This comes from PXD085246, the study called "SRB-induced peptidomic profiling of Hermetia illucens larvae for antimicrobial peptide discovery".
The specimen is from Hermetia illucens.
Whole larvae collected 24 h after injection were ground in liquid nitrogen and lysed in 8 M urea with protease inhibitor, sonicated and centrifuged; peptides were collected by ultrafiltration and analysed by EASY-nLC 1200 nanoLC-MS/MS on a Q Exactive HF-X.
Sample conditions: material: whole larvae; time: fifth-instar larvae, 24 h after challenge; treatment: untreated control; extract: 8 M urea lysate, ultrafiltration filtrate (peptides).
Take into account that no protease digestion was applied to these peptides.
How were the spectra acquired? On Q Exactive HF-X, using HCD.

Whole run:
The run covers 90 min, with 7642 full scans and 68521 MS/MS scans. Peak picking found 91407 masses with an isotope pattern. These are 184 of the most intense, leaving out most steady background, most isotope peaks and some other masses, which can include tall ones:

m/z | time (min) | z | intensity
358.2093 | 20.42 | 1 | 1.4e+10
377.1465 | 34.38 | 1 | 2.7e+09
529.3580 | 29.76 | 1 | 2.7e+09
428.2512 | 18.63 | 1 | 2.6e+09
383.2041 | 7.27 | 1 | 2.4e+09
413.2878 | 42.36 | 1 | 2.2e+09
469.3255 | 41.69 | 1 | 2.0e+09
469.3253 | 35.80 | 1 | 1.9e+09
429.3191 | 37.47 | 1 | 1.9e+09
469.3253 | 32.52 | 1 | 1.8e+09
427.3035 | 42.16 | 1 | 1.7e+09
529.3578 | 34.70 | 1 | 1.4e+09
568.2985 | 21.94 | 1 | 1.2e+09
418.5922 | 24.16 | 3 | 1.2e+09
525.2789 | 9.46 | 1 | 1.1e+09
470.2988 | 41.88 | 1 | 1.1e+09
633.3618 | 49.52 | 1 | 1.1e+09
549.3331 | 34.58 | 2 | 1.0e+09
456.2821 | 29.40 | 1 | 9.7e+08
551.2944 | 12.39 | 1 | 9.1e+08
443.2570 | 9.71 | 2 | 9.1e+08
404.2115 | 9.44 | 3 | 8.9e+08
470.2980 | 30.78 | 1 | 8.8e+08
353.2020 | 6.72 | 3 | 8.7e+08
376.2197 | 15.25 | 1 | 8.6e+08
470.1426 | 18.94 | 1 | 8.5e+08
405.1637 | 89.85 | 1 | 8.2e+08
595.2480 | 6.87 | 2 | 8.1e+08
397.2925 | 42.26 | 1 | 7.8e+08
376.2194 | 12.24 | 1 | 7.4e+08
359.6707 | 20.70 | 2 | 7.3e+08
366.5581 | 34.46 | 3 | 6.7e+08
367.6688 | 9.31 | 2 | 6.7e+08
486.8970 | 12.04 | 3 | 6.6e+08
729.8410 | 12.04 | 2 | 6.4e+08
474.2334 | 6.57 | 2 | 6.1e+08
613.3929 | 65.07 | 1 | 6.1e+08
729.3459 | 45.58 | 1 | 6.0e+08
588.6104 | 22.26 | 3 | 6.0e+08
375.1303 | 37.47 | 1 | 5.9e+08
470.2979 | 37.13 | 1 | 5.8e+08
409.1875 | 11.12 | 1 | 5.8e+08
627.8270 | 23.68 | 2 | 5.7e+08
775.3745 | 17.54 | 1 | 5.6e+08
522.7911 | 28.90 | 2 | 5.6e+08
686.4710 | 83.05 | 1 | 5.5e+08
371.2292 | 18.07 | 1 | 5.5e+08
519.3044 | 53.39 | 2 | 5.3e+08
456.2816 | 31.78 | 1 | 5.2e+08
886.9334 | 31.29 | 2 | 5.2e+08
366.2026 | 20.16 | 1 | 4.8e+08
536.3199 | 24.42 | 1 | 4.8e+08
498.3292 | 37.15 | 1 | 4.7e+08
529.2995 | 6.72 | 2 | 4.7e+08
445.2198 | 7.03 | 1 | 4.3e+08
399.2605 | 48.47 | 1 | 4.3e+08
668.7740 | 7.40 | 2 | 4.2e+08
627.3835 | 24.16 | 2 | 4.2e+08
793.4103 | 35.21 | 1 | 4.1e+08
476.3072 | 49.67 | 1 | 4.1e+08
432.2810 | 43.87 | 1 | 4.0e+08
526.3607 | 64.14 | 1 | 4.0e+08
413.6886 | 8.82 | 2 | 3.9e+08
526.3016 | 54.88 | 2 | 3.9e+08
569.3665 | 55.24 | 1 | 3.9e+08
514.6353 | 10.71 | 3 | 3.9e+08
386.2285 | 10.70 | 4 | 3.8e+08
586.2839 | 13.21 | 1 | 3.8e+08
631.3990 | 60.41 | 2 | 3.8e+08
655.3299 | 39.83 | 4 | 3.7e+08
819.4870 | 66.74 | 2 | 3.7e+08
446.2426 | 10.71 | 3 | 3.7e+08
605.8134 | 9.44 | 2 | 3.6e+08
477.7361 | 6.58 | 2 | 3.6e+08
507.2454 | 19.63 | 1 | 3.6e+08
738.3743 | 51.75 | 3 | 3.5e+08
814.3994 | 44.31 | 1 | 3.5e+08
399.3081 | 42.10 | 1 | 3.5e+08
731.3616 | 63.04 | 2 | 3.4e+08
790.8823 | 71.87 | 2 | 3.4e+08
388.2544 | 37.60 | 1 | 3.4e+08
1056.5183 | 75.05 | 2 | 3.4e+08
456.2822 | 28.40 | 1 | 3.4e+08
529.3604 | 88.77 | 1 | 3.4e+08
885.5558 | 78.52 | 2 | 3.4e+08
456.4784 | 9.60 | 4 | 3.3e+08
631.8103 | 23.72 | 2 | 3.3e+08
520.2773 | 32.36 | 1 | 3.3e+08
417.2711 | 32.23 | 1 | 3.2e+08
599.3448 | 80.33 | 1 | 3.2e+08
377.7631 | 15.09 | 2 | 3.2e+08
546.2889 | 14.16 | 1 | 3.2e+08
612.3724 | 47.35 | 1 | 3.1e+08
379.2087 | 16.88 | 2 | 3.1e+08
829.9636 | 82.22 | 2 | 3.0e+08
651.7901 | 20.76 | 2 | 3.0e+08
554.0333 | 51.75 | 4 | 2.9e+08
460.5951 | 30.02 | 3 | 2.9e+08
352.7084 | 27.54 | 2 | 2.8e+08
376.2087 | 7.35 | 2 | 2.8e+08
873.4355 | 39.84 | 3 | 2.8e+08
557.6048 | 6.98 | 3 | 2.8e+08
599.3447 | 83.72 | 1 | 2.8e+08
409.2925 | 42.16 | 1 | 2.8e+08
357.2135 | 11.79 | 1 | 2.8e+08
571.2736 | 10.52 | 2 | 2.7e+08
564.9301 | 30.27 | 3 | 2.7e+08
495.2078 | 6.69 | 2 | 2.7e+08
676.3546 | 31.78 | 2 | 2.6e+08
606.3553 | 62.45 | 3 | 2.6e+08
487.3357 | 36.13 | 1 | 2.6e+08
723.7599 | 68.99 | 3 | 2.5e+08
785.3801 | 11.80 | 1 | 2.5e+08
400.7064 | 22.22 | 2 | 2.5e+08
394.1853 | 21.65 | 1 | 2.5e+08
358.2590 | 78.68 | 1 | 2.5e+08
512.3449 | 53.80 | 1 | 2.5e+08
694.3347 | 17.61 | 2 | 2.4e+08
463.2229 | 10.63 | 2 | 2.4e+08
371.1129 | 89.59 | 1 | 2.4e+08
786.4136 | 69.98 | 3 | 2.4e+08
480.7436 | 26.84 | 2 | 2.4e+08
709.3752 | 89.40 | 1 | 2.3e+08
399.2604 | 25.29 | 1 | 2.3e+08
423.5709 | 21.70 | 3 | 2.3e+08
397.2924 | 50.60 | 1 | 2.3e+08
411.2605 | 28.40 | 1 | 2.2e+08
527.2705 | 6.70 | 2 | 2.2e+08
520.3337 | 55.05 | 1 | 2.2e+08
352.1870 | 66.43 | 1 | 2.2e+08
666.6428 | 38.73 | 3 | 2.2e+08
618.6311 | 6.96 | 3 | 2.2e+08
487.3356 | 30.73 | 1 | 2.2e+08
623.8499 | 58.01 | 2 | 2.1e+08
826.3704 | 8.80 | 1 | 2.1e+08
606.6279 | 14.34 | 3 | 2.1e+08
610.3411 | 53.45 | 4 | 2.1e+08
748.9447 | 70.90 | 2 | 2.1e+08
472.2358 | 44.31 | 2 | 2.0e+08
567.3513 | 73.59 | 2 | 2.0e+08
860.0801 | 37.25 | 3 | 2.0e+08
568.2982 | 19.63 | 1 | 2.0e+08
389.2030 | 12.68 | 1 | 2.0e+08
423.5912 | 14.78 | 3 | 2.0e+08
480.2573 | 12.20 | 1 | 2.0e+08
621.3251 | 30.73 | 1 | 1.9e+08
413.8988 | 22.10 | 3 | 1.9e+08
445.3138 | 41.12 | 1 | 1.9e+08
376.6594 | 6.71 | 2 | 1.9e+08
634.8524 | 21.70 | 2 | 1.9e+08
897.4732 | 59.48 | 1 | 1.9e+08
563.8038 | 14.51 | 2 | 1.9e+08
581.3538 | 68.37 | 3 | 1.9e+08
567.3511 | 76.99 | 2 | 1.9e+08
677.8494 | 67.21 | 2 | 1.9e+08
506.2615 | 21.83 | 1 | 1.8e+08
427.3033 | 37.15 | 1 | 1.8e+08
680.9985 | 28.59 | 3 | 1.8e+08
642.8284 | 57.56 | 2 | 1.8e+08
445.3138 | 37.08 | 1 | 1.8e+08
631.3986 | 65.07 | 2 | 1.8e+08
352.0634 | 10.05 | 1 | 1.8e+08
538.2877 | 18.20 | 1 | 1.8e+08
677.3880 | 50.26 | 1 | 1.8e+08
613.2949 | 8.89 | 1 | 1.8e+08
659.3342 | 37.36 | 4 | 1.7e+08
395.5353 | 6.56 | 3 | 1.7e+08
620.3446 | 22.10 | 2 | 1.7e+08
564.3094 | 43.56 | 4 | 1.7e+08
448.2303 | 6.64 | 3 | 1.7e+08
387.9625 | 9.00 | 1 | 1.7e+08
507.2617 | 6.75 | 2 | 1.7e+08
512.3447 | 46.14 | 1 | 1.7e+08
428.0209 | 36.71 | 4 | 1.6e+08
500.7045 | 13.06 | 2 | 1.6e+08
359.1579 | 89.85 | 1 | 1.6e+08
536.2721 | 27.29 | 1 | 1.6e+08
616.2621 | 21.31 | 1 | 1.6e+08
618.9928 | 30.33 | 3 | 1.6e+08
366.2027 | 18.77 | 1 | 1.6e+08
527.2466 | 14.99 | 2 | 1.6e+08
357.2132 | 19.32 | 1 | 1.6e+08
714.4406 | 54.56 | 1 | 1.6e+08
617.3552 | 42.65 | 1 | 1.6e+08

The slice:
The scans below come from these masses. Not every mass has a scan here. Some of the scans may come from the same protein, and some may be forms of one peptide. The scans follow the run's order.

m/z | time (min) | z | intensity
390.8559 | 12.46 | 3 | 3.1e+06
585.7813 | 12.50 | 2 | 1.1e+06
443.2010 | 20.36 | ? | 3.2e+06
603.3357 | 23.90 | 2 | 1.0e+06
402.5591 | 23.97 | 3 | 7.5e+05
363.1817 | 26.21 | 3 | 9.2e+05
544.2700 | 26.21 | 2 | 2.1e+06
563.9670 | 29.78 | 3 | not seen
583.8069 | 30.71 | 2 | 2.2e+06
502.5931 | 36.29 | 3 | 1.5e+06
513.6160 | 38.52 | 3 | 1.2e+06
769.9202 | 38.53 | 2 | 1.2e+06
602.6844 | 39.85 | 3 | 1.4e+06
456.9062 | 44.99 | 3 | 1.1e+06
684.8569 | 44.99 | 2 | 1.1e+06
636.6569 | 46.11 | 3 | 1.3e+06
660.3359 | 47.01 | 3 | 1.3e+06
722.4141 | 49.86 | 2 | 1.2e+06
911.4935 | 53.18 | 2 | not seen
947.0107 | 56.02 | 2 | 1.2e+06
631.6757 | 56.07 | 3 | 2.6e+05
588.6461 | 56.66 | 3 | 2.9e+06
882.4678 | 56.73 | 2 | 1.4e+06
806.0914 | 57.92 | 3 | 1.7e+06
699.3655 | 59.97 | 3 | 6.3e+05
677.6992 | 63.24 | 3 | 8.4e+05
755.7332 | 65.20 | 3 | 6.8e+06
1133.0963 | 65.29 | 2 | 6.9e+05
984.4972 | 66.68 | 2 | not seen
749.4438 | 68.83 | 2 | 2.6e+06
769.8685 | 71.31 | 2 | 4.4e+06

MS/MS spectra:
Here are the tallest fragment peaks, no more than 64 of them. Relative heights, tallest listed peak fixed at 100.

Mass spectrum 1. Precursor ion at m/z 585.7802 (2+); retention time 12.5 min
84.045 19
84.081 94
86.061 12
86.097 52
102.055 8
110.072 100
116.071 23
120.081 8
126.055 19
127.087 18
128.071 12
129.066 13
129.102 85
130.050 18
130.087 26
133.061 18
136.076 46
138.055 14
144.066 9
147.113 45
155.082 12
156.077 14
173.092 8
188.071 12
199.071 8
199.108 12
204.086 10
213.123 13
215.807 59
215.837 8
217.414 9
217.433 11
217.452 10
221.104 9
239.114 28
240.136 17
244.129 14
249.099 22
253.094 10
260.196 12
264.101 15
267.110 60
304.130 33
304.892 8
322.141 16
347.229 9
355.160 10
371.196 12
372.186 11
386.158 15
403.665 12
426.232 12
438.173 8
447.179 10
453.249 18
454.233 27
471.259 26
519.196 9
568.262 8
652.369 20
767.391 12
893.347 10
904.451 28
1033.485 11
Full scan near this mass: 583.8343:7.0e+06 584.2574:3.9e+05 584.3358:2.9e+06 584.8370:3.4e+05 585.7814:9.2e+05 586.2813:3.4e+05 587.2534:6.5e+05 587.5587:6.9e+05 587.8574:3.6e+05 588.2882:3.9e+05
Interpretation: HEHDFGTSLK [very high]
Source protein: Digestive cysteine proteinase 1 (HERILL_LOCUS3530, A0A7R8YP88)
What each peak is: 110.072 -> H immonium, 84.081 -> K-NH3 immonium, 129.102 -> y1-H2O, 267.110 -> b2, 86.097 -> L/I immonium, 147.113 -> y1, 239.114 -> a2, 904.451 -> y8, 130.087 -> y1-NH3, 249.099 -> b2-H2O, 652.369 -> y6, 84.045 -> E-H2O immonium, 386.158 -> b3-H2O, 403.665 -> b7-H2O^2, 260.196 -> y2, 767.391 -> y7, 1033.485 -> y9, 447.179 -> b8-H2O^2, 893.347 -> b8-H2O, 519.196 -> b4, 347.229 -> y3, 120.081 -> F immonium, 102.055 -> E immonium

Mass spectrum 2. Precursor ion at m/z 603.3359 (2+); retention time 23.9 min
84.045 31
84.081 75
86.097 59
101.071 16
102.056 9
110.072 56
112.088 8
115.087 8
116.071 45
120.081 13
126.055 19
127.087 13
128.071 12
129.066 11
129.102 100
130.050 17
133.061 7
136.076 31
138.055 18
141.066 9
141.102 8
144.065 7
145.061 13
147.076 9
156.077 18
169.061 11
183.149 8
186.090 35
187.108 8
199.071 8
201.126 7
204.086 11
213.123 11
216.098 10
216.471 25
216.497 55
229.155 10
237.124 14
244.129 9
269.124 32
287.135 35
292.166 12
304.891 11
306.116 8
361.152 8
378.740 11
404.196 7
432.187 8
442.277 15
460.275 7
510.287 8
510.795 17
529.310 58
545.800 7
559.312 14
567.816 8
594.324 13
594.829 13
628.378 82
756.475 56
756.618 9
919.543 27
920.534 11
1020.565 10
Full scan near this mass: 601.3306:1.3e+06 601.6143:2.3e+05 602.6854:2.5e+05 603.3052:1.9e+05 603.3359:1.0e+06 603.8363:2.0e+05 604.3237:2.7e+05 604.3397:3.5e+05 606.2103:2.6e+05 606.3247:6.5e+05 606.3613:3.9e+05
Interpretation: ANTYKVSVRAP [very high]
Source protein: Uncharacterized protein (HERILL_LOCUS5718, A0A7R8UMG2)
What each peak is: 628.378 -> y6, 84.081 -> K-NH3 immonium, 529.310 -> y5, 756.475 -> y7, 116.071 -> y1, 186.090 -> b2, 287.135 -> b3, 269.124 -> b3-H2O, 136.076 -> Y immonium, 919.543 -> y8, 510.795 -> y9^2, 442.277 -> y4, 559.312 -> y10-NH3^2, 594.829 -> precursor-NH3^2, 594.324 -> precursor-H2O^2, 292.166 -> internal YK, 378.740 -> y7^2, 169.061 -> b2-NH3, 216.098 -> internal NT, 187.108 -> y2, 567.816 -> y10^2, 510.287 -> b9^2, 432.187 -> b4-H2O, 112.088 -> R-NH3 immonium, 545.800 -> b10^2, 460.275 -> y8^2

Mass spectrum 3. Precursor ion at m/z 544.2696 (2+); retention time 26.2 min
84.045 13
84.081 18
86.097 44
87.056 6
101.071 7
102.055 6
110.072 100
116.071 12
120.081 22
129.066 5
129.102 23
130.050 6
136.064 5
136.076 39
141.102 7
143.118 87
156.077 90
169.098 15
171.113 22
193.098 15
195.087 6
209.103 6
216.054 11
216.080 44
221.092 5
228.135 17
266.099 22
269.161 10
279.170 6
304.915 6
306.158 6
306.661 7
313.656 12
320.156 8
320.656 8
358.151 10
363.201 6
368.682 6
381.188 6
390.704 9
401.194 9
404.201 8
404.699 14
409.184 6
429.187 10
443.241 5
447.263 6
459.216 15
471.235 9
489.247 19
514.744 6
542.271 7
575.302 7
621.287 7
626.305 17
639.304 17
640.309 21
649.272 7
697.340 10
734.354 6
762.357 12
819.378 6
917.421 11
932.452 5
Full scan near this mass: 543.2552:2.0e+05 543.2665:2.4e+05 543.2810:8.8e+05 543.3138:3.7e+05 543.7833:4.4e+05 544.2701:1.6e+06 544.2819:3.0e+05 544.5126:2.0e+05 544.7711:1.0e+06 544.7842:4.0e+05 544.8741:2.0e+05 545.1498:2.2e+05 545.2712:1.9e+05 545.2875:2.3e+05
Interpretation: GIGYAHGYLH [very high]
Source protein: Uncharacterized protein (HERILL_LOCUS5718, A0A7R8UMG2)
What each peak is: 110.072 -> H immonium, 156.077 -> y1, 143.118 -> a2, 86.097 -> L/I immonium, 136.076 -> Y immonium, 171.113 -> b2, 489.247 -> y4, 626.305 -> y5, 228.135 -> b3, 459.216 -> y8^2, 193.098 -> internal GY-CO, 313.656 -> y5^2, 917.421 -> y8, 429.187 -> internal GYAH, 358.151 -> internal HGY, 697.340 -> y6, 269.161 -> y2, 471.235 -> y4-H2O, 819.378 -> b8, 195.087 -> internal HG, 209.103 -> internal AH, 221.092 -> internal GY

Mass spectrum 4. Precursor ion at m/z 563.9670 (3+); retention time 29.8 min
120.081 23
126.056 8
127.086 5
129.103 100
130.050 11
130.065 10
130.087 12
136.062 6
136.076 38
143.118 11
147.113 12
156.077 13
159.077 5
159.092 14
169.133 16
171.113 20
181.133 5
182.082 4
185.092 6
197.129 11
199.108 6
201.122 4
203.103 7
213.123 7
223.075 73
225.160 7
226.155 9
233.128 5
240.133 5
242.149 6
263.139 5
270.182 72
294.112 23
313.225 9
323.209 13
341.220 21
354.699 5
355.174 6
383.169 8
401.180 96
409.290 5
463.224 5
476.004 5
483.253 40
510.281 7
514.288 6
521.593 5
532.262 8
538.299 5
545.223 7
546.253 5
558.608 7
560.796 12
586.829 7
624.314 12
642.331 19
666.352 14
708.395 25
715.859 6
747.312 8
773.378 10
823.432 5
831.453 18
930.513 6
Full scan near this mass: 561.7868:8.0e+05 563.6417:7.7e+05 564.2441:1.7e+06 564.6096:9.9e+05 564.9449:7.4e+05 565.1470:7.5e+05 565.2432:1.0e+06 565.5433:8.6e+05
Interpretation: ETKPPKWDPTYTVK [high]
Source protein: Digestive cysteine proteinase 1 (HERILL_LOCUS3530, A0A7R8YP88)
What each peak is: 129.103 -> y1-H2O, 136.076 -> Y immonium, 708.395 -> y6, 159.092 -> W immonium, 666.352 -> y11^2, 147.113 -> y1, 560.796 -> y9-NH3^2, 130.087 -> y1-NH3, 203.103 -> a2, 823.432 -> y7, 354.699 -> y6^2

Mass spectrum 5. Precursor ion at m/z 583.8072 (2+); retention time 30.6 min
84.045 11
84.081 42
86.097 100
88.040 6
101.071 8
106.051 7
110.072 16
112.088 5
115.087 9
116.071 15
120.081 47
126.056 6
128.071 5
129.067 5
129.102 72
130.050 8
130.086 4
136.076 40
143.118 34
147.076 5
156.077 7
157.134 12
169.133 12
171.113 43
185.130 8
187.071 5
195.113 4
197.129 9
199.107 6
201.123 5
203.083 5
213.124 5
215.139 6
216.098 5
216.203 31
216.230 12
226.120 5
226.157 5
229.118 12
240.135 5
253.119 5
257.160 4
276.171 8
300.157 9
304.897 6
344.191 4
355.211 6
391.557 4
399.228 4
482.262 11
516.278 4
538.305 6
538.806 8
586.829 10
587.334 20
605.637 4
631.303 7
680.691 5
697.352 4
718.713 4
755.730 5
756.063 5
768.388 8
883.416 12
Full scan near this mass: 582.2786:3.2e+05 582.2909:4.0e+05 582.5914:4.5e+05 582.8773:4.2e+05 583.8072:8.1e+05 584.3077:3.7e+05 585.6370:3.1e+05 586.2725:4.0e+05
Interpretation: VAIDASQKTFS [high]
Source protein: Digestive cysteine proteinase 1 (HERILL_LOCUS3530, A0A7R8YP88)
What each peak is: 86.097 -> L/I immonium, 120.081 -> F immonium, 171.113 -> b2, 84.081 -> K-NH3 immonium, 143.118 -> a2, 883.416 -> y8, 84.045 -> Q-NH3 immonium, 482.262 -> y4, 300.157 -> internal AID, 101.071 -> Q immonium, 768.388 -> y7, 106.051 -> y1, 88.040 -> y1-H2O, 253.119 -> y2, 697.352 -> y6, 344.191 -> internal SQK, 399.228 -> b4

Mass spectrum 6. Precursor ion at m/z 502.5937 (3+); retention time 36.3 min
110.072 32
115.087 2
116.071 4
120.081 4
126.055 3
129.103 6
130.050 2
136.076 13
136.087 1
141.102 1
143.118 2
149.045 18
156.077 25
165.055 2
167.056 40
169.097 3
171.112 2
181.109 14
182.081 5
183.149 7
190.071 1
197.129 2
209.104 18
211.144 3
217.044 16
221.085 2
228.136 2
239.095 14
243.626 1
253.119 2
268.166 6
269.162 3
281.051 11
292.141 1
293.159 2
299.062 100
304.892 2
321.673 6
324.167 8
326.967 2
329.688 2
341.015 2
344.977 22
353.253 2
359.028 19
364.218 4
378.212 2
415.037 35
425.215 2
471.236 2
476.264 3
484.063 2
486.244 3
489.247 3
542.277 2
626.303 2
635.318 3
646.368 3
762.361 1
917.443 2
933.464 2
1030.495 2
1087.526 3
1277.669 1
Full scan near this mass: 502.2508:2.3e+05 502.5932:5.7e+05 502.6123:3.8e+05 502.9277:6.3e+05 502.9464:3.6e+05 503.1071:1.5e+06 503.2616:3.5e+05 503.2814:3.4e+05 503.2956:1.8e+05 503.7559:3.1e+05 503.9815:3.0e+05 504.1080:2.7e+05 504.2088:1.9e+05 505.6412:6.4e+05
Compared with scan 3, this peptide measures about 418.23 Da heavier. The peaks in common include that scan's y1, y2, y4 and y5. Shifted by that mass: that scan's b3 to 646.368 (b7 here).
Interpretation: HAPLGIGYAHGYLH [very high]
Source protein: Uncharacterized protein (HERILL_LOCUS5718, A0A7R8UMG2)
What each peak is: 110.072 -> H immonium, 156.077 -> y1, 209.104 -> b2, 181.109 -> a2, 136.076 -> Y immonium, 268.166 -> internal PLG, 489.247 -> y4, 646.368 -> b7, 476.264 -> b5, 1087.526 -> y10, 269.162 -> y2, 626.303 -> y5, 471.236 -> y4-H2O, 1030.495 -> y9, 917.443 -> y8, 228.136 -> internal GIG

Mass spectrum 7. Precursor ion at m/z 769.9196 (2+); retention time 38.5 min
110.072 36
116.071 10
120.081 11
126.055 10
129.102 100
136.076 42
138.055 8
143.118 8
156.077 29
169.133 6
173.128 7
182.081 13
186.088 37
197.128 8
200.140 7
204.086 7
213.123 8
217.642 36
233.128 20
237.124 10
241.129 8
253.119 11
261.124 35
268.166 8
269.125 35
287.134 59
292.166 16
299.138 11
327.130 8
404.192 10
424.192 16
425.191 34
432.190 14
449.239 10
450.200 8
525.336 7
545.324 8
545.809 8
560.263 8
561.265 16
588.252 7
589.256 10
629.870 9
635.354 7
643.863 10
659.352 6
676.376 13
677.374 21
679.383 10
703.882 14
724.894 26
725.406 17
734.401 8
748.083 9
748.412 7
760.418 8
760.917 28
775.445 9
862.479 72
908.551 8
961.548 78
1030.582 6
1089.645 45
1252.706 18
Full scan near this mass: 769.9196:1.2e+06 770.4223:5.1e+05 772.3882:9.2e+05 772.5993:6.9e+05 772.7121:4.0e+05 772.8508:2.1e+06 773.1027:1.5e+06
Relative to scan 2, the neutral mass is about 333.17 Da heavier. Shared peaks include that scan's b2, b3 and b10^2. Moved by the same mass: scan 2's y1 to 449.239 (y4 here), y4 to 775.445 (y7 here), y5 to 862.479 (y8 here), y6 to 961.548 (y9 here), y7 to 1089.645 (y10 here).
Interpretation: ANTYKVSVRAPVAY [very high]
Source protein: Uncharacterized protein (HERILL_LOCUS5718, A0A7R8UMG2)
What each peak is: 961.548 -> y9, 862.479 -> y8, 287.134 -> b3, 1089.645 -> y10, 136.076 -> Y immonium, 186.088 -> b2, 269.125 -> b3-H2O, 760.917 -> precursor-H2O^2, 677.374 -> b6, 1252.706 -> y11, 725.406 -> y13-H2O^2, 561.265 -> b5-NH3, 292.166 -> internal YK, 432.190 -> b4-H2O, 676.376 -> y6, 182.081 -> y1, 253.119 -> y2, 449.239 -> y4, 643.863 -> b12^2, 679.383 -> b13^2, 775.445 -> y7, 545.324 -> y10^2, 268.166 -> internal APV, 734.401 -> y13^2, 197.128 -> internal PV, 545.809 -> b10^2, 450.200 -> b4, 635.354 -> b12-NH3^2, 169.133 -> internal PV-CO, 659.352 -> b6-H2O

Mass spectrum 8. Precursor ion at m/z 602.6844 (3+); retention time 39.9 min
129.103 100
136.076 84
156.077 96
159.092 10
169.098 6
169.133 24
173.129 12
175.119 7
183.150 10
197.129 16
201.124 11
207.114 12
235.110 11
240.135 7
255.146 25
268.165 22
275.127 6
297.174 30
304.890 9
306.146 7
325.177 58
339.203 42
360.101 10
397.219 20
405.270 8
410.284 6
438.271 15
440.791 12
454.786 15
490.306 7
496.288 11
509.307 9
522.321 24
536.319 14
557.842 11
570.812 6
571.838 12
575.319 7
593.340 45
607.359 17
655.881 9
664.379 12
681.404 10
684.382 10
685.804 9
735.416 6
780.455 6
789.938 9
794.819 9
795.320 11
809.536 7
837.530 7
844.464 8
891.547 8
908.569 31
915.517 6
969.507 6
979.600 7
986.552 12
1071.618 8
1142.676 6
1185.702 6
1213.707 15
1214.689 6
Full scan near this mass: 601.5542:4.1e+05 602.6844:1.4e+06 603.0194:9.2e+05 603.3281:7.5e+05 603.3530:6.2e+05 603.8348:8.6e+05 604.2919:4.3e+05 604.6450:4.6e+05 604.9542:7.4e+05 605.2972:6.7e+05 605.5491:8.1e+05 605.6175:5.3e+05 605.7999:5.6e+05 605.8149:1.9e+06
Interpretation: KVSVRAPVAYAAPVAAVH [very high]
Source protein: Uncharacterized protein (HERILL_LOCUS5718, A0A7R8UMG2)
What each peak is: 156.077 -> y1, 136.076 -> Y immonium, 593.340 -> y6, 339.203 -> internal APVA, 908.569 -> b9, 297.174 -> y6^2, 255.146 -> y2, 169.133 -> internal PV-CO, 268.165 -> internal APV, 397.219 -> y4, 607.359 -> b12^2, 197.129 -> internal PV, 438.271 -> internal PVAAV, 1213.707 -> b12, 454.786 -> b9^2, 536.319 -> b10^2, 664.379 -> y7, 571.838 -> b11^2, 207.114 -> internal AY-CO, 496.288 -> y5, 235.110 -> internal AY, 655.881 -> b13^2, 789.938 -> y16^2, 891.547 -> b9-NH3, 240.135 -> internal AAP, 306.146 -> internal AYA, 809.536 -> a8, 837.530 -> b8, 735.416 -> y8, 169.098 -> internal AP, 1142.676 -> b11, 969.507 -> y10

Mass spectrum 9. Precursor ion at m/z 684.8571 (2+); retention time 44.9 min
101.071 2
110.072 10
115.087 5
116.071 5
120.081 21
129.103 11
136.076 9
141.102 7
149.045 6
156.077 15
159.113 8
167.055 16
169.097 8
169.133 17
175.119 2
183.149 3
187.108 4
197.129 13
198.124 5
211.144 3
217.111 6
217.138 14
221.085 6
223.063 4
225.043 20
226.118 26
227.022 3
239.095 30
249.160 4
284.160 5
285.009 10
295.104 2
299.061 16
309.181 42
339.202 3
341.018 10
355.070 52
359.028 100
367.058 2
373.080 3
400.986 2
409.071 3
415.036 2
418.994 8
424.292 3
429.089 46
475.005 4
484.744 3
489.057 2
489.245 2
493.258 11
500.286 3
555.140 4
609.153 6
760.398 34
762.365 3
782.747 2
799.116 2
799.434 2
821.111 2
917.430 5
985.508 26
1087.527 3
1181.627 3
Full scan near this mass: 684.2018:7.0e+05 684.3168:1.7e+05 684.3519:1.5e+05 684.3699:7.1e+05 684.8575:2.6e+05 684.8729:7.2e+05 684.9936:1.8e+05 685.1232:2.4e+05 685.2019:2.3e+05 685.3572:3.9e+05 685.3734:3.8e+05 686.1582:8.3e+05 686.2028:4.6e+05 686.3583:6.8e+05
Relative to scan 6, the neutral mass is about 137.06 Da lighter. Recurring here: scan 6's y1, y4, y8 and y10. Moved by the same mass: scan 6's b5 to 339.202 (b4 here).
Interpretation: APLGIGYAHGYLH [high]
Source protein: Uncharacterized protein (HERILL_LOCUS5718, A0A7R8UMG2)
What each peak is: 156.077 -> y1, 110.072 -> H immonium, 136.076 -> Y immonium, 169.097 -> b2, 141.102 -> a2, 917.430 -> y8, 1087.527 -> y10, 339.202 -> b4, 489.245 -> y4

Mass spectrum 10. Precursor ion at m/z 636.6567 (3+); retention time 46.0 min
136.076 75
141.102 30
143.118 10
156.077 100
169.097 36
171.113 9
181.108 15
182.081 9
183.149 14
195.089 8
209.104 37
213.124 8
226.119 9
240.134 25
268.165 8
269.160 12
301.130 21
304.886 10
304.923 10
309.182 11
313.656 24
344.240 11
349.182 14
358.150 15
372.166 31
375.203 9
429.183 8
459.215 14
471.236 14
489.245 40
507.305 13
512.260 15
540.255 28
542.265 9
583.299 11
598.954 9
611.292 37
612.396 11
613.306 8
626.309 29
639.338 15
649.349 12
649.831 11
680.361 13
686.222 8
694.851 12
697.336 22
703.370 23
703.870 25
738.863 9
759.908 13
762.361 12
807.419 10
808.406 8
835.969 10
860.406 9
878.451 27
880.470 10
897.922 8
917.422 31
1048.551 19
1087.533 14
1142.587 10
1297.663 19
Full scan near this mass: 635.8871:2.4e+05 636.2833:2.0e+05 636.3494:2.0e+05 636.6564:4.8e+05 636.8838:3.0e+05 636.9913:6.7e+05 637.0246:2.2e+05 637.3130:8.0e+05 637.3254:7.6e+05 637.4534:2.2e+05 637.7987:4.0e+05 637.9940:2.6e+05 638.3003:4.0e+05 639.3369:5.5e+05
Against scan 6, the neutral mass is about 402.19 Da heavier. Shared peaks include that scan's y1, y2, y4, y5, y8 and y10. Shifted by that mass: scan 6's b2 to 611.292 (b6 here), b5 to 878.451 (b9 here), b7 to 1048.551 (b11 here).
Interpretation: APAYHAPLGIGYAHGYLH [very high]
Source protein: Uncharacterized protein (HERILL_LOCUS5718, A0A7R8UMG2)
What each peak is: 156.077 -> y1, 136.076 -> Y immonium, 489.245 -> y4, 611.292 -> b6, 209.104 -> internal HA, 169.097 -> b2, 917.422 -> y8, 372.166 -> internal AYH, 141.102 -> a2, 626.309 -> y5, 540.255 -> b5, 878.451 -> b9, 240.134 -> b3, 313.656 -> y5^2, 697.336 -> y6, 301.130 -> internal YH, 1297.663 -> y12, 1048.551 -> b11, 181.108 -> internal HA-CO, 358.150 -> internal HGY, 512.260 -> a5, 1087.533 -> y10, 459.215 -> y8^2, 471.236 -> y4-H2O, 269.160 -> y2, 583.299 -> a6, 143.118 -> internal LG-CO, 738.863 -> b15^2, 171.113 -> internal LG, 860.406 -> y7, 195.089 -> internal HG, 268.165 -> internal PLG

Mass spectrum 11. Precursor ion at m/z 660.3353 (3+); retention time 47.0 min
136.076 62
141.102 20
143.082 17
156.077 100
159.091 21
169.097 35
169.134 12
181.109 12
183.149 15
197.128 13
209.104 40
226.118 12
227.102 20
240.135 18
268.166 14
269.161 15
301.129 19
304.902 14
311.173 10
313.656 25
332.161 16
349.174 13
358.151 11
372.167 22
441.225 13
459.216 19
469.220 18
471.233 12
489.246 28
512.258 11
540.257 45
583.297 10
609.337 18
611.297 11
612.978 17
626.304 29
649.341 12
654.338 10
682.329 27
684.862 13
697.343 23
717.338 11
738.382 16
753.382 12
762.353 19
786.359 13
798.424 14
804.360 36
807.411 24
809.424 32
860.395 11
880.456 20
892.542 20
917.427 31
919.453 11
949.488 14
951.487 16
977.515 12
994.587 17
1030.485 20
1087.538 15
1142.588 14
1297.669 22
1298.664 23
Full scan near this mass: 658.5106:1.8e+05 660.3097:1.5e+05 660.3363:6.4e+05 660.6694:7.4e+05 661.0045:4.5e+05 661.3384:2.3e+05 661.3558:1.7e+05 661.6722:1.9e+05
Against scan 10, this peptide measures about 71.04 Da heavier. Shared peaks include that scan's y5, y5^2, y6, y7, y8, y8^2, y10 and y12. Shifted by that mass: scan 10's b2 to 240.135 (b3 here), b3 to 311.173 (b4 here), b5 to 611.297 (b6 here), b6 to 682.329 (b7 here), b9 to 949.488 (b10 here).
Interpretation: AAPAYHAPLGIGYAHGYLH [very high]
Source protein: Uncharacterized protein (HERILL_LOCUS5718, A0A7R8UMG2)
What each peak is: 156.077 -> y1, 136.076 -> Y immonium, 540.257 -> internal PAYHA, 209.104 -> internal HA, 169.097 -> internal AP, 917.427 -> y8, 626.304 -> y5, 489.246 -> y4, 682.329 -> b7, 313.656 -> y5^2, 697.343 -> y6, 1298.664 -> y12 isotope, 1297.669 -> y12, 372.167 -> internal AYH, 141.102 -> internal AP-CO, 301.129 -> internal YH, 459.216 -> y8^2, 469.220 -> internal PAYH, 240.135 -> b3, 143.082 -> b2, 612.978 -> y17^3, 332.161 -> internal PAY, 269.161 -> y2, 1087.538 -> y10, 949.488 -> b10, 268.166 -> internal PLG, 349.174 -> y6^2, 684.862 -> y13^2, 471.233 -> y4-H2O, 181.109 -> internal HA-CO, 649.341 -> y12^2, 753.382 -> y14^2, 611.297 -> b6, 358.151 -> internal HGY, 860.395 -> y7, 654.338 -> precursor-H2O^3, 583.297 -> a6, 311.173 -> b4

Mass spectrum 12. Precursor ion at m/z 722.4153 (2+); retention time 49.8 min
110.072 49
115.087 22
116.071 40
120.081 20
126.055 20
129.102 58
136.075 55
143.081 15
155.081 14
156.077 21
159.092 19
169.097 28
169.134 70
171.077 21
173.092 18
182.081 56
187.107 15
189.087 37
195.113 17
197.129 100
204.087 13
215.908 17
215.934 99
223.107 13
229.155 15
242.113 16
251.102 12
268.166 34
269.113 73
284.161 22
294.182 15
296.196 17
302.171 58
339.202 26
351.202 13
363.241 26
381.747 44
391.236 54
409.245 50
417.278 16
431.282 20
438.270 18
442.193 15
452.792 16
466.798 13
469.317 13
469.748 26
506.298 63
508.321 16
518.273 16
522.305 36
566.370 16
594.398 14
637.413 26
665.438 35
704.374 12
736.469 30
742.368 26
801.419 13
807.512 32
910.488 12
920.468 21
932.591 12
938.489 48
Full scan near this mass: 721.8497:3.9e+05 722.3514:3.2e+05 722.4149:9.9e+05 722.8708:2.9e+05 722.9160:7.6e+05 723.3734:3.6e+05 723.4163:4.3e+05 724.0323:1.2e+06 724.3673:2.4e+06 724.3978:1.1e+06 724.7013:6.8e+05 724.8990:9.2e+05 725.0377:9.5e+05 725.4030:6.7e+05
Interpretation: AAPVVKAVAPVATSY [very high]
Source protein: Uncharacterized protein (HERILL_LOCUS5718, A0A7R8UMG2)
What each peak is: 269.113 -> y2, 182.081 -> y1, 136.075 -> Y immonium, 268.166 -> internal APV, 807.512 -> b9, 736.469 -> b8, 339.202 -> b4, 637.413 -> b7, 115.087 -> a2, 438.270 -> b5, 296.196 -> internal PVV, 452.792 -> b10^2, 566.370 -> b6, 143.081 -> b2, 594.398 -> internal PVVKAV, 251.102 -> y2-H2O

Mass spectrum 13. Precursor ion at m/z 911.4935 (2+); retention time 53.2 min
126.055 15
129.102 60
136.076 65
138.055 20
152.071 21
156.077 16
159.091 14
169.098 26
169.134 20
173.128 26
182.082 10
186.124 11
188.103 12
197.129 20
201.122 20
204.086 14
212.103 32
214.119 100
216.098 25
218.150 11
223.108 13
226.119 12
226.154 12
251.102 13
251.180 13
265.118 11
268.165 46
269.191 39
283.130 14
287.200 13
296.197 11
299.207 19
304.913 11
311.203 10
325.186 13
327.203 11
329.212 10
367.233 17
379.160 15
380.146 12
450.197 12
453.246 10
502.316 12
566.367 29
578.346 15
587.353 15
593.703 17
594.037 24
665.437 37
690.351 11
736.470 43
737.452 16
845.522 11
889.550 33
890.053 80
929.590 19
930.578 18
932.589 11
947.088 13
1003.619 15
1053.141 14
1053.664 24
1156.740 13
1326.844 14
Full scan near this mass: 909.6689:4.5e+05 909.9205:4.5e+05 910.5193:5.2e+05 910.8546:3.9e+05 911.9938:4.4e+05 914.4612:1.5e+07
Interpretation: APVVKAVAPVATSYANTY [very high]
Source protein: Uncharacterized protein (HERILL_LOCUS5718, A0A7R8UMG2)
What each peak is: 136.076 -> Y immonium, 268.165 -> b3, 736.470 -> b8, 665.437 -> b7, 566.367 -> b6, 169.098 -> b2, 299.207 -> internal VKA, 367.233 -> b4, 587.353 -> b13-H2O^2, 379.160 -> y3-H2O, 1003.619 -> b11, 283.130 -> y2, 380.146 -> y3-NH3, 450.197 -> y4-H2O, 502.316 -> b11^2, 932.589 -> b10, 265.118 -> y2-H2O, 296.197 -> internal PVV, 182.082 -> y1

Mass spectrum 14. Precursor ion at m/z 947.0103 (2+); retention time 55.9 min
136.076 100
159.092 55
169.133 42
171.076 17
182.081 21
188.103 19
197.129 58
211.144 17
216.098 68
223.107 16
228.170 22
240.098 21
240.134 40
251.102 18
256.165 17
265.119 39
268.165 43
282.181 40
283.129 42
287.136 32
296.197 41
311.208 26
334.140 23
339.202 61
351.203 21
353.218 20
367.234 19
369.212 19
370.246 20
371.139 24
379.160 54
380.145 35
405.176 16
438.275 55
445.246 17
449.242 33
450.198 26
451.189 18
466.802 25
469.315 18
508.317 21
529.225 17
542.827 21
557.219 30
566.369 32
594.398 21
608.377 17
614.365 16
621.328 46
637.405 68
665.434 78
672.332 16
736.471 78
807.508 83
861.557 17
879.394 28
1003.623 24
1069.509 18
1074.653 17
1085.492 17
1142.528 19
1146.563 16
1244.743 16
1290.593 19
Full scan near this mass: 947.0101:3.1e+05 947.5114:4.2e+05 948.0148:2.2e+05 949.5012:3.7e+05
Relative to scan 13, the neutral mass is about 71.03 Da heavier. Recurring here: that scan's y1 and y2. Shifted by that mass: that scan's b2 to 240.134 (b3 here), b3 to 339.202 (b4 here), b4 to 438.275 (b5 here), b6 to 637.405 (b7 here), b7 to 736.471 (b8 here).
Interpretation: AAPVVKAVAPVATSYANTY [very high]
Source protein: Uncharacterized protein (HERILL_LOCUS5718, A0A7R8UMG2)
What each peak is: 136.076 -> Y immonium, 807.508 -> b9, 736.471 -> b8, 637.405 -> b7, 339.202 -> b4, 438.275 -> b5, 379.160 -> y3-H2O, 268.165 -> internal APV, 283.129 -> y2, 296.197 -> internal PVV, 240.134 -> b3, 265.119 -> y2-H2O, 380.145 -> y3-NH3, 287.136 -> internal ANT, 566.369 -> b6, 311.208 -> a4, 450.198 -> y4-H2O, 1003.623 -> b11, 182.081 -> y1, 594.398 -> internal PVVKAV, 370.246 -> internal KAVA, 369.212 -> internal PVAT, 367.234 -> internal APVV, 1244.743 -> b14-H2O

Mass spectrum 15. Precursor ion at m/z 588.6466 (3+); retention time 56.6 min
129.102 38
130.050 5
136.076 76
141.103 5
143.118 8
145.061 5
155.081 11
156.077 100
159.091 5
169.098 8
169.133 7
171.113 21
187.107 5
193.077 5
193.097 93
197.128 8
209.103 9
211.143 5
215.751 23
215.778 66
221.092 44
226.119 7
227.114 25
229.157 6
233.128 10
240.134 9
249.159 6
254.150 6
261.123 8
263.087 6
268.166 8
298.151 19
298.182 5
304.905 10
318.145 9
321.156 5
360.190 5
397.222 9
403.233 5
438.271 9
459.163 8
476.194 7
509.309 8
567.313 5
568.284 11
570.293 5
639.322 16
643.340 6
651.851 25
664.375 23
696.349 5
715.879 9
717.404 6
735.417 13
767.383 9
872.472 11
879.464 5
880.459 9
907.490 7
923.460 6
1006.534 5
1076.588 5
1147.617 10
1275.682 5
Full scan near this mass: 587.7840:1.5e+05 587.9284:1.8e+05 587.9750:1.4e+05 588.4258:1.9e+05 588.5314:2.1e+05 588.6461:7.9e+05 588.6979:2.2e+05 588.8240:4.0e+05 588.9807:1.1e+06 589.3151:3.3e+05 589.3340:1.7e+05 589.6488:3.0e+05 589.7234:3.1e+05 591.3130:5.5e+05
Interpretation: GYLGAPYGLHAPAVVAAH [very high]
Source protein: Uncharacterized protein (HERILL_LOCUS5718, A0A7R8UMG2)
What each peak is: 156.077 -> y1, 193.097 -> a2, 136.076 -> Y immonium, 221.092 -> b2, 227.114 -> y2, 651.851 -> y13^2, 664.375 -> y7, 171.113 -> internal LG, 298.151 -> y3, 639.322 -> internal PYGLHA, 735.417 -> y8, 872.472 -> y9, 568.284 -> internal PYGLH, 233.128 -> internal PY-CO, 438.271 -> internal PAVVA, 240.134 -> internal APA, 715.879 -> y15^2, 318.145 -> internal PYG, 209.103 -> y2-H2O, 397.222 -> y4, 509.309 -> internal PAVVAA, 169.098 -> internal AP, 268.166 -> internal PAV, 261.123 -> internal PY, 143.118 -> internal LG-CO, 226.119 -> internal GAP, 141.103 -> internal AP-CO

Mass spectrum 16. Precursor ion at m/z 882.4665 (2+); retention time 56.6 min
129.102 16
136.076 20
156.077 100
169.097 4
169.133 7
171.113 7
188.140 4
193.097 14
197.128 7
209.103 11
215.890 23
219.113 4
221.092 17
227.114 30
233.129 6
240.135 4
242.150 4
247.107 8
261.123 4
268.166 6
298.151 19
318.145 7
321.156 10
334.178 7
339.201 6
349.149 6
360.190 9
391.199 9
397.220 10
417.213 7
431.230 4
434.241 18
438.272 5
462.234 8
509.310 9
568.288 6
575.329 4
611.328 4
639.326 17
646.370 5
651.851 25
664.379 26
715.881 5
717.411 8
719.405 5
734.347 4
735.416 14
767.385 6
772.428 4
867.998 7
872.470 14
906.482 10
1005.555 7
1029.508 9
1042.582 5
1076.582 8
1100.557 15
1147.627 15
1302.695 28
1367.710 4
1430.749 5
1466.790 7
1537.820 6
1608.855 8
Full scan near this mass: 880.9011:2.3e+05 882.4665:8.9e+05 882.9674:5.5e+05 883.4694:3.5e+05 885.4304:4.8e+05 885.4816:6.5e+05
The same neutral mass as scan 15, at another charge and at about the same time. The peaks in common include that scan's y2, y3, y4, y7, y8, y9, y13^2 and y15^2.
Interpretation: GYLGAPYGLHAPAVVAAH [very high]
Source protein: Uncharacterized protein (HERILL_LOCUS5718, A0A7R8UMG2)
What each peak is: 156.077 -> y1, 227.114 -> y2, 1302.695 -> y13, 664.379 -> y7, 651.851 -> y13^2, 136.076 -> Y immonium, 298.151 -> y3, 434.241 -> a5, 639.326 -> internal PYGLHA, 221.092 -> b2, 1100.557 -> b11, 735.416 -> y8, 872.470 -> y9, 193.097 -> a2, 209.103 -> y2-H2O, 397.220 -> y4, 509.310 -> internal PAVVAA, 1029.508 -> b10, 391.199 -> b4, 462.234 -> b5, 1608.855 -> b17, 171.113 -> internal LG, 334.178 -> b3, 318.145 -> internal PYG, 1466.790 -> b15, 233.129 -> internal PY-CO, 268.166 -> internal PAV, 568.288 -> internal PYGLH, 339.201 -> internal LGAP, 1537.820 -> b16, 1430.749 -> y15, 438.272 -> internal PAVVA, 1042.582 -> y11, 715.881 -> y15^2, 431.230 -> internal PYGL, 242.150 -> internal LGA, 169.097 -> internal AP, 1367.710 -> b14, 240.135 -> internal APA, 261.123 -> internal PY, 772.428 -> y16^2

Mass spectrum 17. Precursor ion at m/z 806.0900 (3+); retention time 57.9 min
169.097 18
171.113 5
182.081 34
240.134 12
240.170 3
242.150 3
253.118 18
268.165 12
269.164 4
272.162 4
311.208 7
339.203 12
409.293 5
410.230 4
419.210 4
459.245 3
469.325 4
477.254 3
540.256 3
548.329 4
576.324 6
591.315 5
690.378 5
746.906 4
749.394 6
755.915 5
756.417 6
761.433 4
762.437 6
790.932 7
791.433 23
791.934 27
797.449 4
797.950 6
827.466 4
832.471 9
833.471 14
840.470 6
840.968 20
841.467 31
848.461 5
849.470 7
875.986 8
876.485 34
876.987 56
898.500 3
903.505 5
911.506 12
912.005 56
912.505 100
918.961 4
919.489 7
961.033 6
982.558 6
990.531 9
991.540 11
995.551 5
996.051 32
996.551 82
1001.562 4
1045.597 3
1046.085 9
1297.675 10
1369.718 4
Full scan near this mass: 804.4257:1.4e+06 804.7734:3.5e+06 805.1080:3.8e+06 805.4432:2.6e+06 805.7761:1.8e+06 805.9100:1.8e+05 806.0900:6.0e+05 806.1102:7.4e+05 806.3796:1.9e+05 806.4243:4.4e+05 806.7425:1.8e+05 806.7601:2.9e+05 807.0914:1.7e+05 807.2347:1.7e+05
Compared with scan 10, the neutral mass is about 508.30 Da heavier. Shared peaks include that scan's b2, b3, y2 and y12.
Interpretation: APAVVAAPAYHAPLGIGYAHGYLH [high]
Source protein: Uncharacterized protein (HERILL_LOCUS5718, A0A7R8UMG2)
What each peak is: 169.097 -> b2, 911.506 -> b10, 240.134 -> b3, 339.203 -> b4, 1297.675 -> y12, 311.208 -> a4, 918.961 -> y17^2, 269.164 -> y2

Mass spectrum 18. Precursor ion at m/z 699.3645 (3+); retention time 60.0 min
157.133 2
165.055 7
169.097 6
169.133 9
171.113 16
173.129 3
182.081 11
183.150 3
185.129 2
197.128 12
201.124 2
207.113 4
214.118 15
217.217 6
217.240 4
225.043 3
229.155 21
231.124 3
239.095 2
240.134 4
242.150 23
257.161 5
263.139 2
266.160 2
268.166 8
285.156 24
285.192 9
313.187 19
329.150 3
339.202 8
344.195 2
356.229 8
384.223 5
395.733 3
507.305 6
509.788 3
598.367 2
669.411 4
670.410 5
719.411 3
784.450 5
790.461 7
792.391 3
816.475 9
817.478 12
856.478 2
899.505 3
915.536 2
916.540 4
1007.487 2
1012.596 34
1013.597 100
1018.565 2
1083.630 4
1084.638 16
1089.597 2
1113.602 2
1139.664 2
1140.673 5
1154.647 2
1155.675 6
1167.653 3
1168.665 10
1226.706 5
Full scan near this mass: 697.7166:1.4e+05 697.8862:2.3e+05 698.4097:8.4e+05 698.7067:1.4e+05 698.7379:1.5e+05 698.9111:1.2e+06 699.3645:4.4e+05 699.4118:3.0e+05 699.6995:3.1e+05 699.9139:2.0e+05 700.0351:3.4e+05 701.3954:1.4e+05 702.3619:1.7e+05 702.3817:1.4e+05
Interpretation: KHGPLSVAIDASQKTFSFY [high]
Source protein: Digestive cysteine proteinase 1 (HERILL_LOCUS3530, A0A7R8YP88)
What each peak is: 182.081 -> y1, 790.461 -> b8, 329.150 -> y2, 509.788 -> b10^2, 792.391 -> y6, 395.733 -> b8^2, 719.411 -> b7, 266.160 -> b2, 1018.565 -> b10, 1007.487 -> y8, 1089.597 -> b11

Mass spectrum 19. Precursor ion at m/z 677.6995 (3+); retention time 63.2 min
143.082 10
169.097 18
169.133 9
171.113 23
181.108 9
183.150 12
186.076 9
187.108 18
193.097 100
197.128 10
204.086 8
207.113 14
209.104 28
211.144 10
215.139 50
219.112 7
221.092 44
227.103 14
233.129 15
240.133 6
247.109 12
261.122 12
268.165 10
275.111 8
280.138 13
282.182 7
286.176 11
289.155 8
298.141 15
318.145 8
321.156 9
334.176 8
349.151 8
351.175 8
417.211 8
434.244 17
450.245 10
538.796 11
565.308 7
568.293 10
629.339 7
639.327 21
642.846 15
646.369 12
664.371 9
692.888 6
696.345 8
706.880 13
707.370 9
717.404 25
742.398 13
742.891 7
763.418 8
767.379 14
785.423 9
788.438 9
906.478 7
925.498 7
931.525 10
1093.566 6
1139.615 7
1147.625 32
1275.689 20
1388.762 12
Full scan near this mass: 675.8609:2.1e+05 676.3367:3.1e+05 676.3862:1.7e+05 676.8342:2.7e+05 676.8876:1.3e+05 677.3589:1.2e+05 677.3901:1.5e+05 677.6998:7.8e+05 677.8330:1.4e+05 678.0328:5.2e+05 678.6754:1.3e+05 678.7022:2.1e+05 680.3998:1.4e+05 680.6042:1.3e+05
Against scan 16, the neutral mass is about 267.16 Da heavier. Shared peaks include that scan's b2 and b3. Shifted by that mass, divided by the ion's charge: that scan's y3 to 565.308 (y6 here), y4 to 664.371 (y7 here), y7 to 931.525 (y10 here), y9 to 1139.615 (y12 here), y13^2 to 785.423 (y16^2 here).
Interpretation: GYLGAPYGLHAPAVVAAHAPV [high]
Source protein: Uncharacterized protein (HERILL_LOCUS5718, A0A7R8UMG2)
What each peak is: 193.097 -> a2, 215.139 -> y2, 221.092 -> b2, 639.327 -> internal PYGLHA, 280.138 -> internal AAH, 286.176 -> y3, 197.128 -> y2-H2O, 931.525 -> y10, 268.165 -> y3-H2O, 664.371 -> y7, 785.423 -> y16^2, 318.145 -> internal PYG, 334.176 -> b3, 351.175 -> internal AAHA, 565.308 -> y6, 1139.615 -> y12, 240.133 -> internal APA

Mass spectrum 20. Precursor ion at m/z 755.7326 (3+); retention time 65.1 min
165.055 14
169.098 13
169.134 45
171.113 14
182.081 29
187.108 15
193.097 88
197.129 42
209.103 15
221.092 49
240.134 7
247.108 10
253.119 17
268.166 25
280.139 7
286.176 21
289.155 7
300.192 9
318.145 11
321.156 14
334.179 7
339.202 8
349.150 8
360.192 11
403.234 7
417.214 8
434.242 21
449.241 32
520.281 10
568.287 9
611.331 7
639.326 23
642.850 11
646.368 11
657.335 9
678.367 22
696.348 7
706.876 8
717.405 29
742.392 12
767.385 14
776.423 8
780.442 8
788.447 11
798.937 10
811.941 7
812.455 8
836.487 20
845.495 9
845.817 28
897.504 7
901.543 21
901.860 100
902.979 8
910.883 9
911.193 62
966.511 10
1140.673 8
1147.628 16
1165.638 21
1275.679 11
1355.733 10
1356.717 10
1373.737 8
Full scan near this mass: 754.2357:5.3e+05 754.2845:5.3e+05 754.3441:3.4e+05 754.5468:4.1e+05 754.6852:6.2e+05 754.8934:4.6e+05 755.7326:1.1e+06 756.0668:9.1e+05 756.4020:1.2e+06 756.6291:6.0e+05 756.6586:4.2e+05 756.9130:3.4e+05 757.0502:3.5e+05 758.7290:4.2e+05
Compared with scan 19, the neutral mass is about 234.10 Da heavier. Shared peaks include scan 19's b2 and b3. Shifted by that mass: scan 19's y2 to 449.241 (y4 here), y3 to 520.281 (y5 here), y10 to 1165.638 (y12 here), y12 to 1373.737 (y14 here).
Interpretation: GYLGAPYGLHAPAVVAAHAPVAY [high]
Source protein: Uncharacterized protein (HERILL_LOCUS5718, A0A7R8UMG2)
What each peak is: 193.097 -> a2, 221.092 -> b2, 449.241 -> y4, 182.081 -> y1, 268.166 -> internal PAV, 639.326 -> internal PYGLHA, 1165.638 -> y12, 253.119 -> y2, 318.145 -> internal PYG, 520.281 -> y5, 966.511 -> y20^2, 657.335 -> y6, 568.287 -> internal PYGLH, 339.202 -> internal LGAP, 1373.737 -> y14, 334.179 -> b3, 280.139 -> internal AAH, 240.134 -> internal APA

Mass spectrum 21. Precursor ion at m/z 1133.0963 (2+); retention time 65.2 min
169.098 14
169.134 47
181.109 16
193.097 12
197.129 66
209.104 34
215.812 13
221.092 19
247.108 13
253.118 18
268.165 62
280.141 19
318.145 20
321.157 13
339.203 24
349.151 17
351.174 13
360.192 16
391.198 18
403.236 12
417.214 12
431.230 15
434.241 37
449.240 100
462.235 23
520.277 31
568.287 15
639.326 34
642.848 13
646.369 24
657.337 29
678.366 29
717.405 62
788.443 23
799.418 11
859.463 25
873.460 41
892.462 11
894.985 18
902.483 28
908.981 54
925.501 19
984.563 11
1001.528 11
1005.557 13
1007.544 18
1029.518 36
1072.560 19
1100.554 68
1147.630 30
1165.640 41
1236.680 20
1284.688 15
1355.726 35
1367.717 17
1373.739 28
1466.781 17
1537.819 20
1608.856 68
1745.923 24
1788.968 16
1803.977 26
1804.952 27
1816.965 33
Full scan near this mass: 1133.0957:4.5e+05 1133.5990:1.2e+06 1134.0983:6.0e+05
Same neutral mass as scan 20, in a different charge state and at about the same time. Recurring here: that scan's b2, y2, y4, y5, y6, y12 and y14.
Interpretation: GYLGAPYGLHAPAVVAAHAPVAY [very high]
Source protein: Uncharacterized protein (HERILL_LOCUS5718, A0A7R8UMG2)
What each peak is: 449.240 -> y4, 1100.554 -> b11, 1608.856 -> b17, 197.129 -> internal PV, 268.165 -> internal PAV, 908.981 -> b19^2, 169.134 -> internal PV-CO, 1165.640 -> y12, 873.460 -> b18^2, 434.241 -> a5, 1029.518 -> b10, 209.104 -> internal HA, 639.326 -> internal PYGLHA, 1816.965 -> b19, 520.277 -> y5, 657.337 -> y6, 902.483 -> y18^2, 1373.739 -> y14, 1803.977 -> y18, 1745.923 -> b18, 339.203 -> internal LGAP, 462.235 -> b5, 1537.819 -> b16, 318.145 -> internal PYG, 1236.680 -> y13, 1072.560 -> a11, 221.092 -> b2, 280.141 -> internal AAH, 391.198 -> b4, 253.118 -> y2, 1466.781 -> b15, 1367.717 -> b14, 1788.968 -> a19, 181.109 -> internal HA-CO, 568.287 -> internal PYGLH, 431.230 -> y4-H2O, 169.098 -> internal AP, 193.097 -> a2, 1001.528 -> a10, 892.462 -> b9, 799.418 -> y8

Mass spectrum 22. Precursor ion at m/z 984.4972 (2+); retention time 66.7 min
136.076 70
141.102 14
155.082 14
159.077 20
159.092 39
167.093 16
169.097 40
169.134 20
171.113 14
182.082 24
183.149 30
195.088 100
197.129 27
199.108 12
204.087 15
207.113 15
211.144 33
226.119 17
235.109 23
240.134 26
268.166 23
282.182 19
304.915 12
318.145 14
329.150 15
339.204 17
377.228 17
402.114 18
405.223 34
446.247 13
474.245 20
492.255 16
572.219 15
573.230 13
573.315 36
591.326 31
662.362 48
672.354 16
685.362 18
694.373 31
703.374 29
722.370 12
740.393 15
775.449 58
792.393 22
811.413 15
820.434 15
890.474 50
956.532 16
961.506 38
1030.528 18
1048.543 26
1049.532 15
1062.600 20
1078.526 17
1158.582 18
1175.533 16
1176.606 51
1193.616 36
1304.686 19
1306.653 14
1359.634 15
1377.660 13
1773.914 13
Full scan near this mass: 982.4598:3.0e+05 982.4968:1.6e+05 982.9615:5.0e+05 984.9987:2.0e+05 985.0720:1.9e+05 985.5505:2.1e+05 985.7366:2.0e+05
Against scan 18, the neutral mass is about 128.09 Da lighter. Shared peaks include that scan's y1, y2 and y6. Shifted by that mass: that scan's b7 to 591.326 (b6 here), b8 to 662.362 (b7 here), b10 to 890.474 (b9 here), b11 to 961.506 (b10 here).
Interpretation: HGPLSVAIDASQKTFSFY [very high]
Source protein: Digestive cysteine proteinase 1 (HERILL_LOCUS3530, A0A7R8YP88)
What each peak is: 195.088 -> b2, 136.076 -> Y immonium, 775.449 -> b8, 1176.606 -> b12, 890.474 -> b9, 662.362 -> b7, 961.506 -> b10, 573.315 -> b6-H2O, 405.223 -> b4, 211.144 -> internal PL, 694.373 -> b14-H2O^2, 591.326 -> b6, 183.149 -> internal PL-CO, 703.374 -> b14^2, 1048.543 -> b11, 182.082 -> y1, 268.166 -> internal GPL, 235.109 -> internal FS, 792.393 -> y6, 159.077 -> internal AS, 474.245 -> b5-H2O, 1304.686 -> b13, 1030.528 -> b11-H2O, 1158.582 -> b12-H2O, 377.228 -> a4, 1078.526 -> y9, 492.255 -> b5, 1175.533 -> y10-H2O, 167.093 -> a2, 1359.634 -> y12-H2O, 329.150 -> y2, 207.113 -> internal FS-CO, 811.413 -> b16-H2O^2, 820.434 -> b16^2, 155.082 -> internal GP, 1306.653 -> y11, 171.113 -> internal VA, 1773.914 -> y16, 1377.660 -> y12

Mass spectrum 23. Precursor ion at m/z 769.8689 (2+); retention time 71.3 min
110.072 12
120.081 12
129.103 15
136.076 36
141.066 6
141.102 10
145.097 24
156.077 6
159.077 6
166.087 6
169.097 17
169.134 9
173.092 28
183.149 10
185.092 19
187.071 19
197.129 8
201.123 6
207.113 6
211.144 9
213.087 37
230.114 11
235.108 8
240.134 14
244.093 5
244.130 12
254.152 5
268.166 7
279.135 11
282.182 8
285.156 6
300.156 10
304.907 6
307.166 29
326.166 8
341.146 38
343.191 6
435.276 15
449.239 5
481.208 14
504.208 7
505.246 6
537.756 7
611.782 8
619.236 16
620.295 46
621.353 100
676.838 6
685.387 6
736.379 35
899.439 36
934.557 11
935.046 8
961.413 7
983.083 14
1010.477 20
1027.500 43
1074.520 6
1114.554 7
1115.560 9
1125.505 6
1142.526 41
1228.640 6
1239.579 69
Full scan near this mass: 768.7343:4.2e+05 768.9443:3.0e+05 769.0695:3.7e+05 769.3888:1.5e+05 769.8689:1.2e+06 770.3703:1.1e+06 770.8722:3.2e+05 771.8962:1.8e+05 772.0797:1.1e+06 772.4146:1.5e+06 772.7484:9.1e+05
Interpretation: ADLPDQYDWRLF [very high]
Source protein: Digestive cysteine proteinase 1 (HERILL_LOCUS3530, A0A7R8YP88)
What each peak is: 621.353 -> y4, 1239.579 -> y9, 620.295 -> y9^2, 1027.500 -> y7, 1142.526 -> y8, 341.146 -> internal PDQ, 213.087 -> internal PD, 136.076 -> Y immonium, 899.439 -> y6, 736.379 -> y5, 1010.477 -> y7-NH3, 187.071 -> b2, 185.092 -> internal PD-CO, 619.236 -> internal PDQYD, 435.276 -> y3, 120.081 -> F immonium, 183.149 -> internal LP-CO, 300.156 -> b3, 211.144 -> internal LP, 611.782 -> y9-NH3^2, 504.208 -> internal PDQY, 505.246 -> y7-H2O^2, 166.087 -> y1, 159.077 -> a2, 676.838 -> y10^2, 343.191 -> internal WR, 1125.505 -> y8-NH3, 244.093 -> internal DQ

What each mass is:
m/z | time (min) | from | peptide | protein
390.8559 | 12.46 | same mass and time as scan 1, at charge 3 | HEHDFGTSLK | Digestive cysteine proteinase 1 (A0A7R8YP88)
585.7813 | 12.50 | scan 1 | HEHDFGTSLK | Digestive cysteine proteinase 1 (A0A7R8YP88)
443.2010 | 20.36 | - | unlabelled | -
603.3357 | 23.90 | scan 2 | ANTYKVSVRAP | Uncharacterized protein (A0A7R8UMG2)
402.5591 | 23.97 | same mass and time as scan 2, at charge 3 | ANTYKVSVRAP | Uncharacterized protein (A0A7R8UMG2)
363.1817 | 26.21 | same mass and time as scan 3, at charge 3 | GIGYAHGYLH | Uncharacterized protein (A0A7R8UMG2)
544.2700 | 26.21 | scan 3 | GIGYAHGYLH | Uncharacterized protein (A0A7R8UMG2)
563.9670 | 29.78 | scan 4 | ETKPPKWDPTYTVK | Digestive cysteine proteinase 1 (A0A7R8YP88)
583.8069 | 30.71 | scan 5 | VAIDASQKTFS | Digestive cysteine proteinase 1 (A0A7R8YP88)
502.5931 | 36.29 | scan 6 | HAPLGIGYAHGYLH | Uncharacterized protein (A0A7R8UMG2)
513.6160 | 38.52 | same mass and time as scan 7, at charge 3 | ANTYKVSVRAPVAY | Uncharacterized protein (A0A7R8UMG2)
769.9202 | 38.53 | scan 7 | ANTYKVSVRAPVAY | Uncharacterized protein (A0A7R8UMG2)
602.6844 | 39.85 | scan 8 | KVSVRAPVAYAAPVAAVH | Uncharacterized protein (A0A7R8UMG2)
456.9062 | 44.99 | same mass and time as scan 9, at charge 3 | APLGIGYAHGYLH | Uncharacterized protein (A0A7R8UMG2)
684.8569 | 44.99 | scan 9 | APLGIGYAHGYLH | Uncharacterized protein (A0A7R8UMG2)
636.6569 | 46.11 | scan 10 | APAYHAPLGIGYAHGYLH | Uncharacterized protein (A0A7R8UMG2)
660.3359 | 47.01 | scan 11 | AAPAYHAPLGIGYAHGYLH | Uncharacterized protein (A0A7R8UMG2)
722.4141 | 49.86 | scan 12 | AAPVVKAVAPVATSY | Uncharacterized protein (A0A7R8UMG2)
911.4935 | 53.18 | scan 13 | APVVKAVAPVATSYANTY | Uncharacterized protein (A0A7R8UMG2)
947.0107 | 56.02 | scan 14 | AAPVVKAVAPVATSYANTY | Uncharacterized protein (A0A7R8UMG2)
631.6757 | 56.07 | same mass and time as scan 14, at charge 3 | AAPVVKAVAPVATSYANTY | Uncharacterized protein (A0A7R8UMG2)
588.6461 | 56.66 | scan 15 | GYLGAPYGLHAPAVVAAH | Uncharacterized protein (A0A7R8UMG2)
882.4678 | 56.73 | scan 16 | GYLGAPYGLHAPAVVAAH | Uncharacterized protein (A0A7R8UMG2)
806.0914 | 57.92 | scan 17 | APAVVAAPAYHAPLGIGYAHGYLH | Uncharacterized protein (A0A7R8UMG2)
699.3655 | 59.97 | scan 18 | KHGPLSVAIDASQKTFSFY | Digestive cysteine proteinase 1 (A0A7R8YP88)
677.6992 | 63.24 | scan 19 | GYLGAPYGLHAPAVVAAHAPV | Uncharacterized protein (A0A7R8UMG2)
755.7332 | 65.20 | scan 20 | GYLGAPYGLHAPAVVAAHAPVAY | Uncharacterized protein (A0A7R8UMG2)
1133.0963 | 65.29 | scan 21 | GYLGAPYGLHAPAVVAAHAPVAY | Uncharacterized protein (A0A7R8UMG2)
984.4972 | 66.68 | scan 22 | HGPLSVAIDASQKTFSFY | Digestive cysteine proteinase 1 (A0A7R8YP88)
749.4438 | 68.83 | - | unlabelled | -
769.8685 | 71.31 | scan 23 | ADLPDQYDWRLF | Digestive cysteine proteinase 1 (A0A7R8YP88)

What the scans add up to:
- Scans 1, 4, 5, 18, 22 and 23: 6 peptides of Digestive cysteine proteinase 1 (HERILL_LOCUS3530, A0A7R8YP88). These scans cover residues 21-34, 75-84, 330-341 and 462-480 of its 551 residues.
- Scans 2, 3, 6, 7, 8, 9, 10, 11, 12, 13, 14, 15, 16, 17, 19, 20 and 21: 15 peptides of Uncharacterized protein (HERILL_LOCUS5718, A0A7R8UMG2). These scans cover residues 17-39, 56-92 and 94-117 of its 117 residues.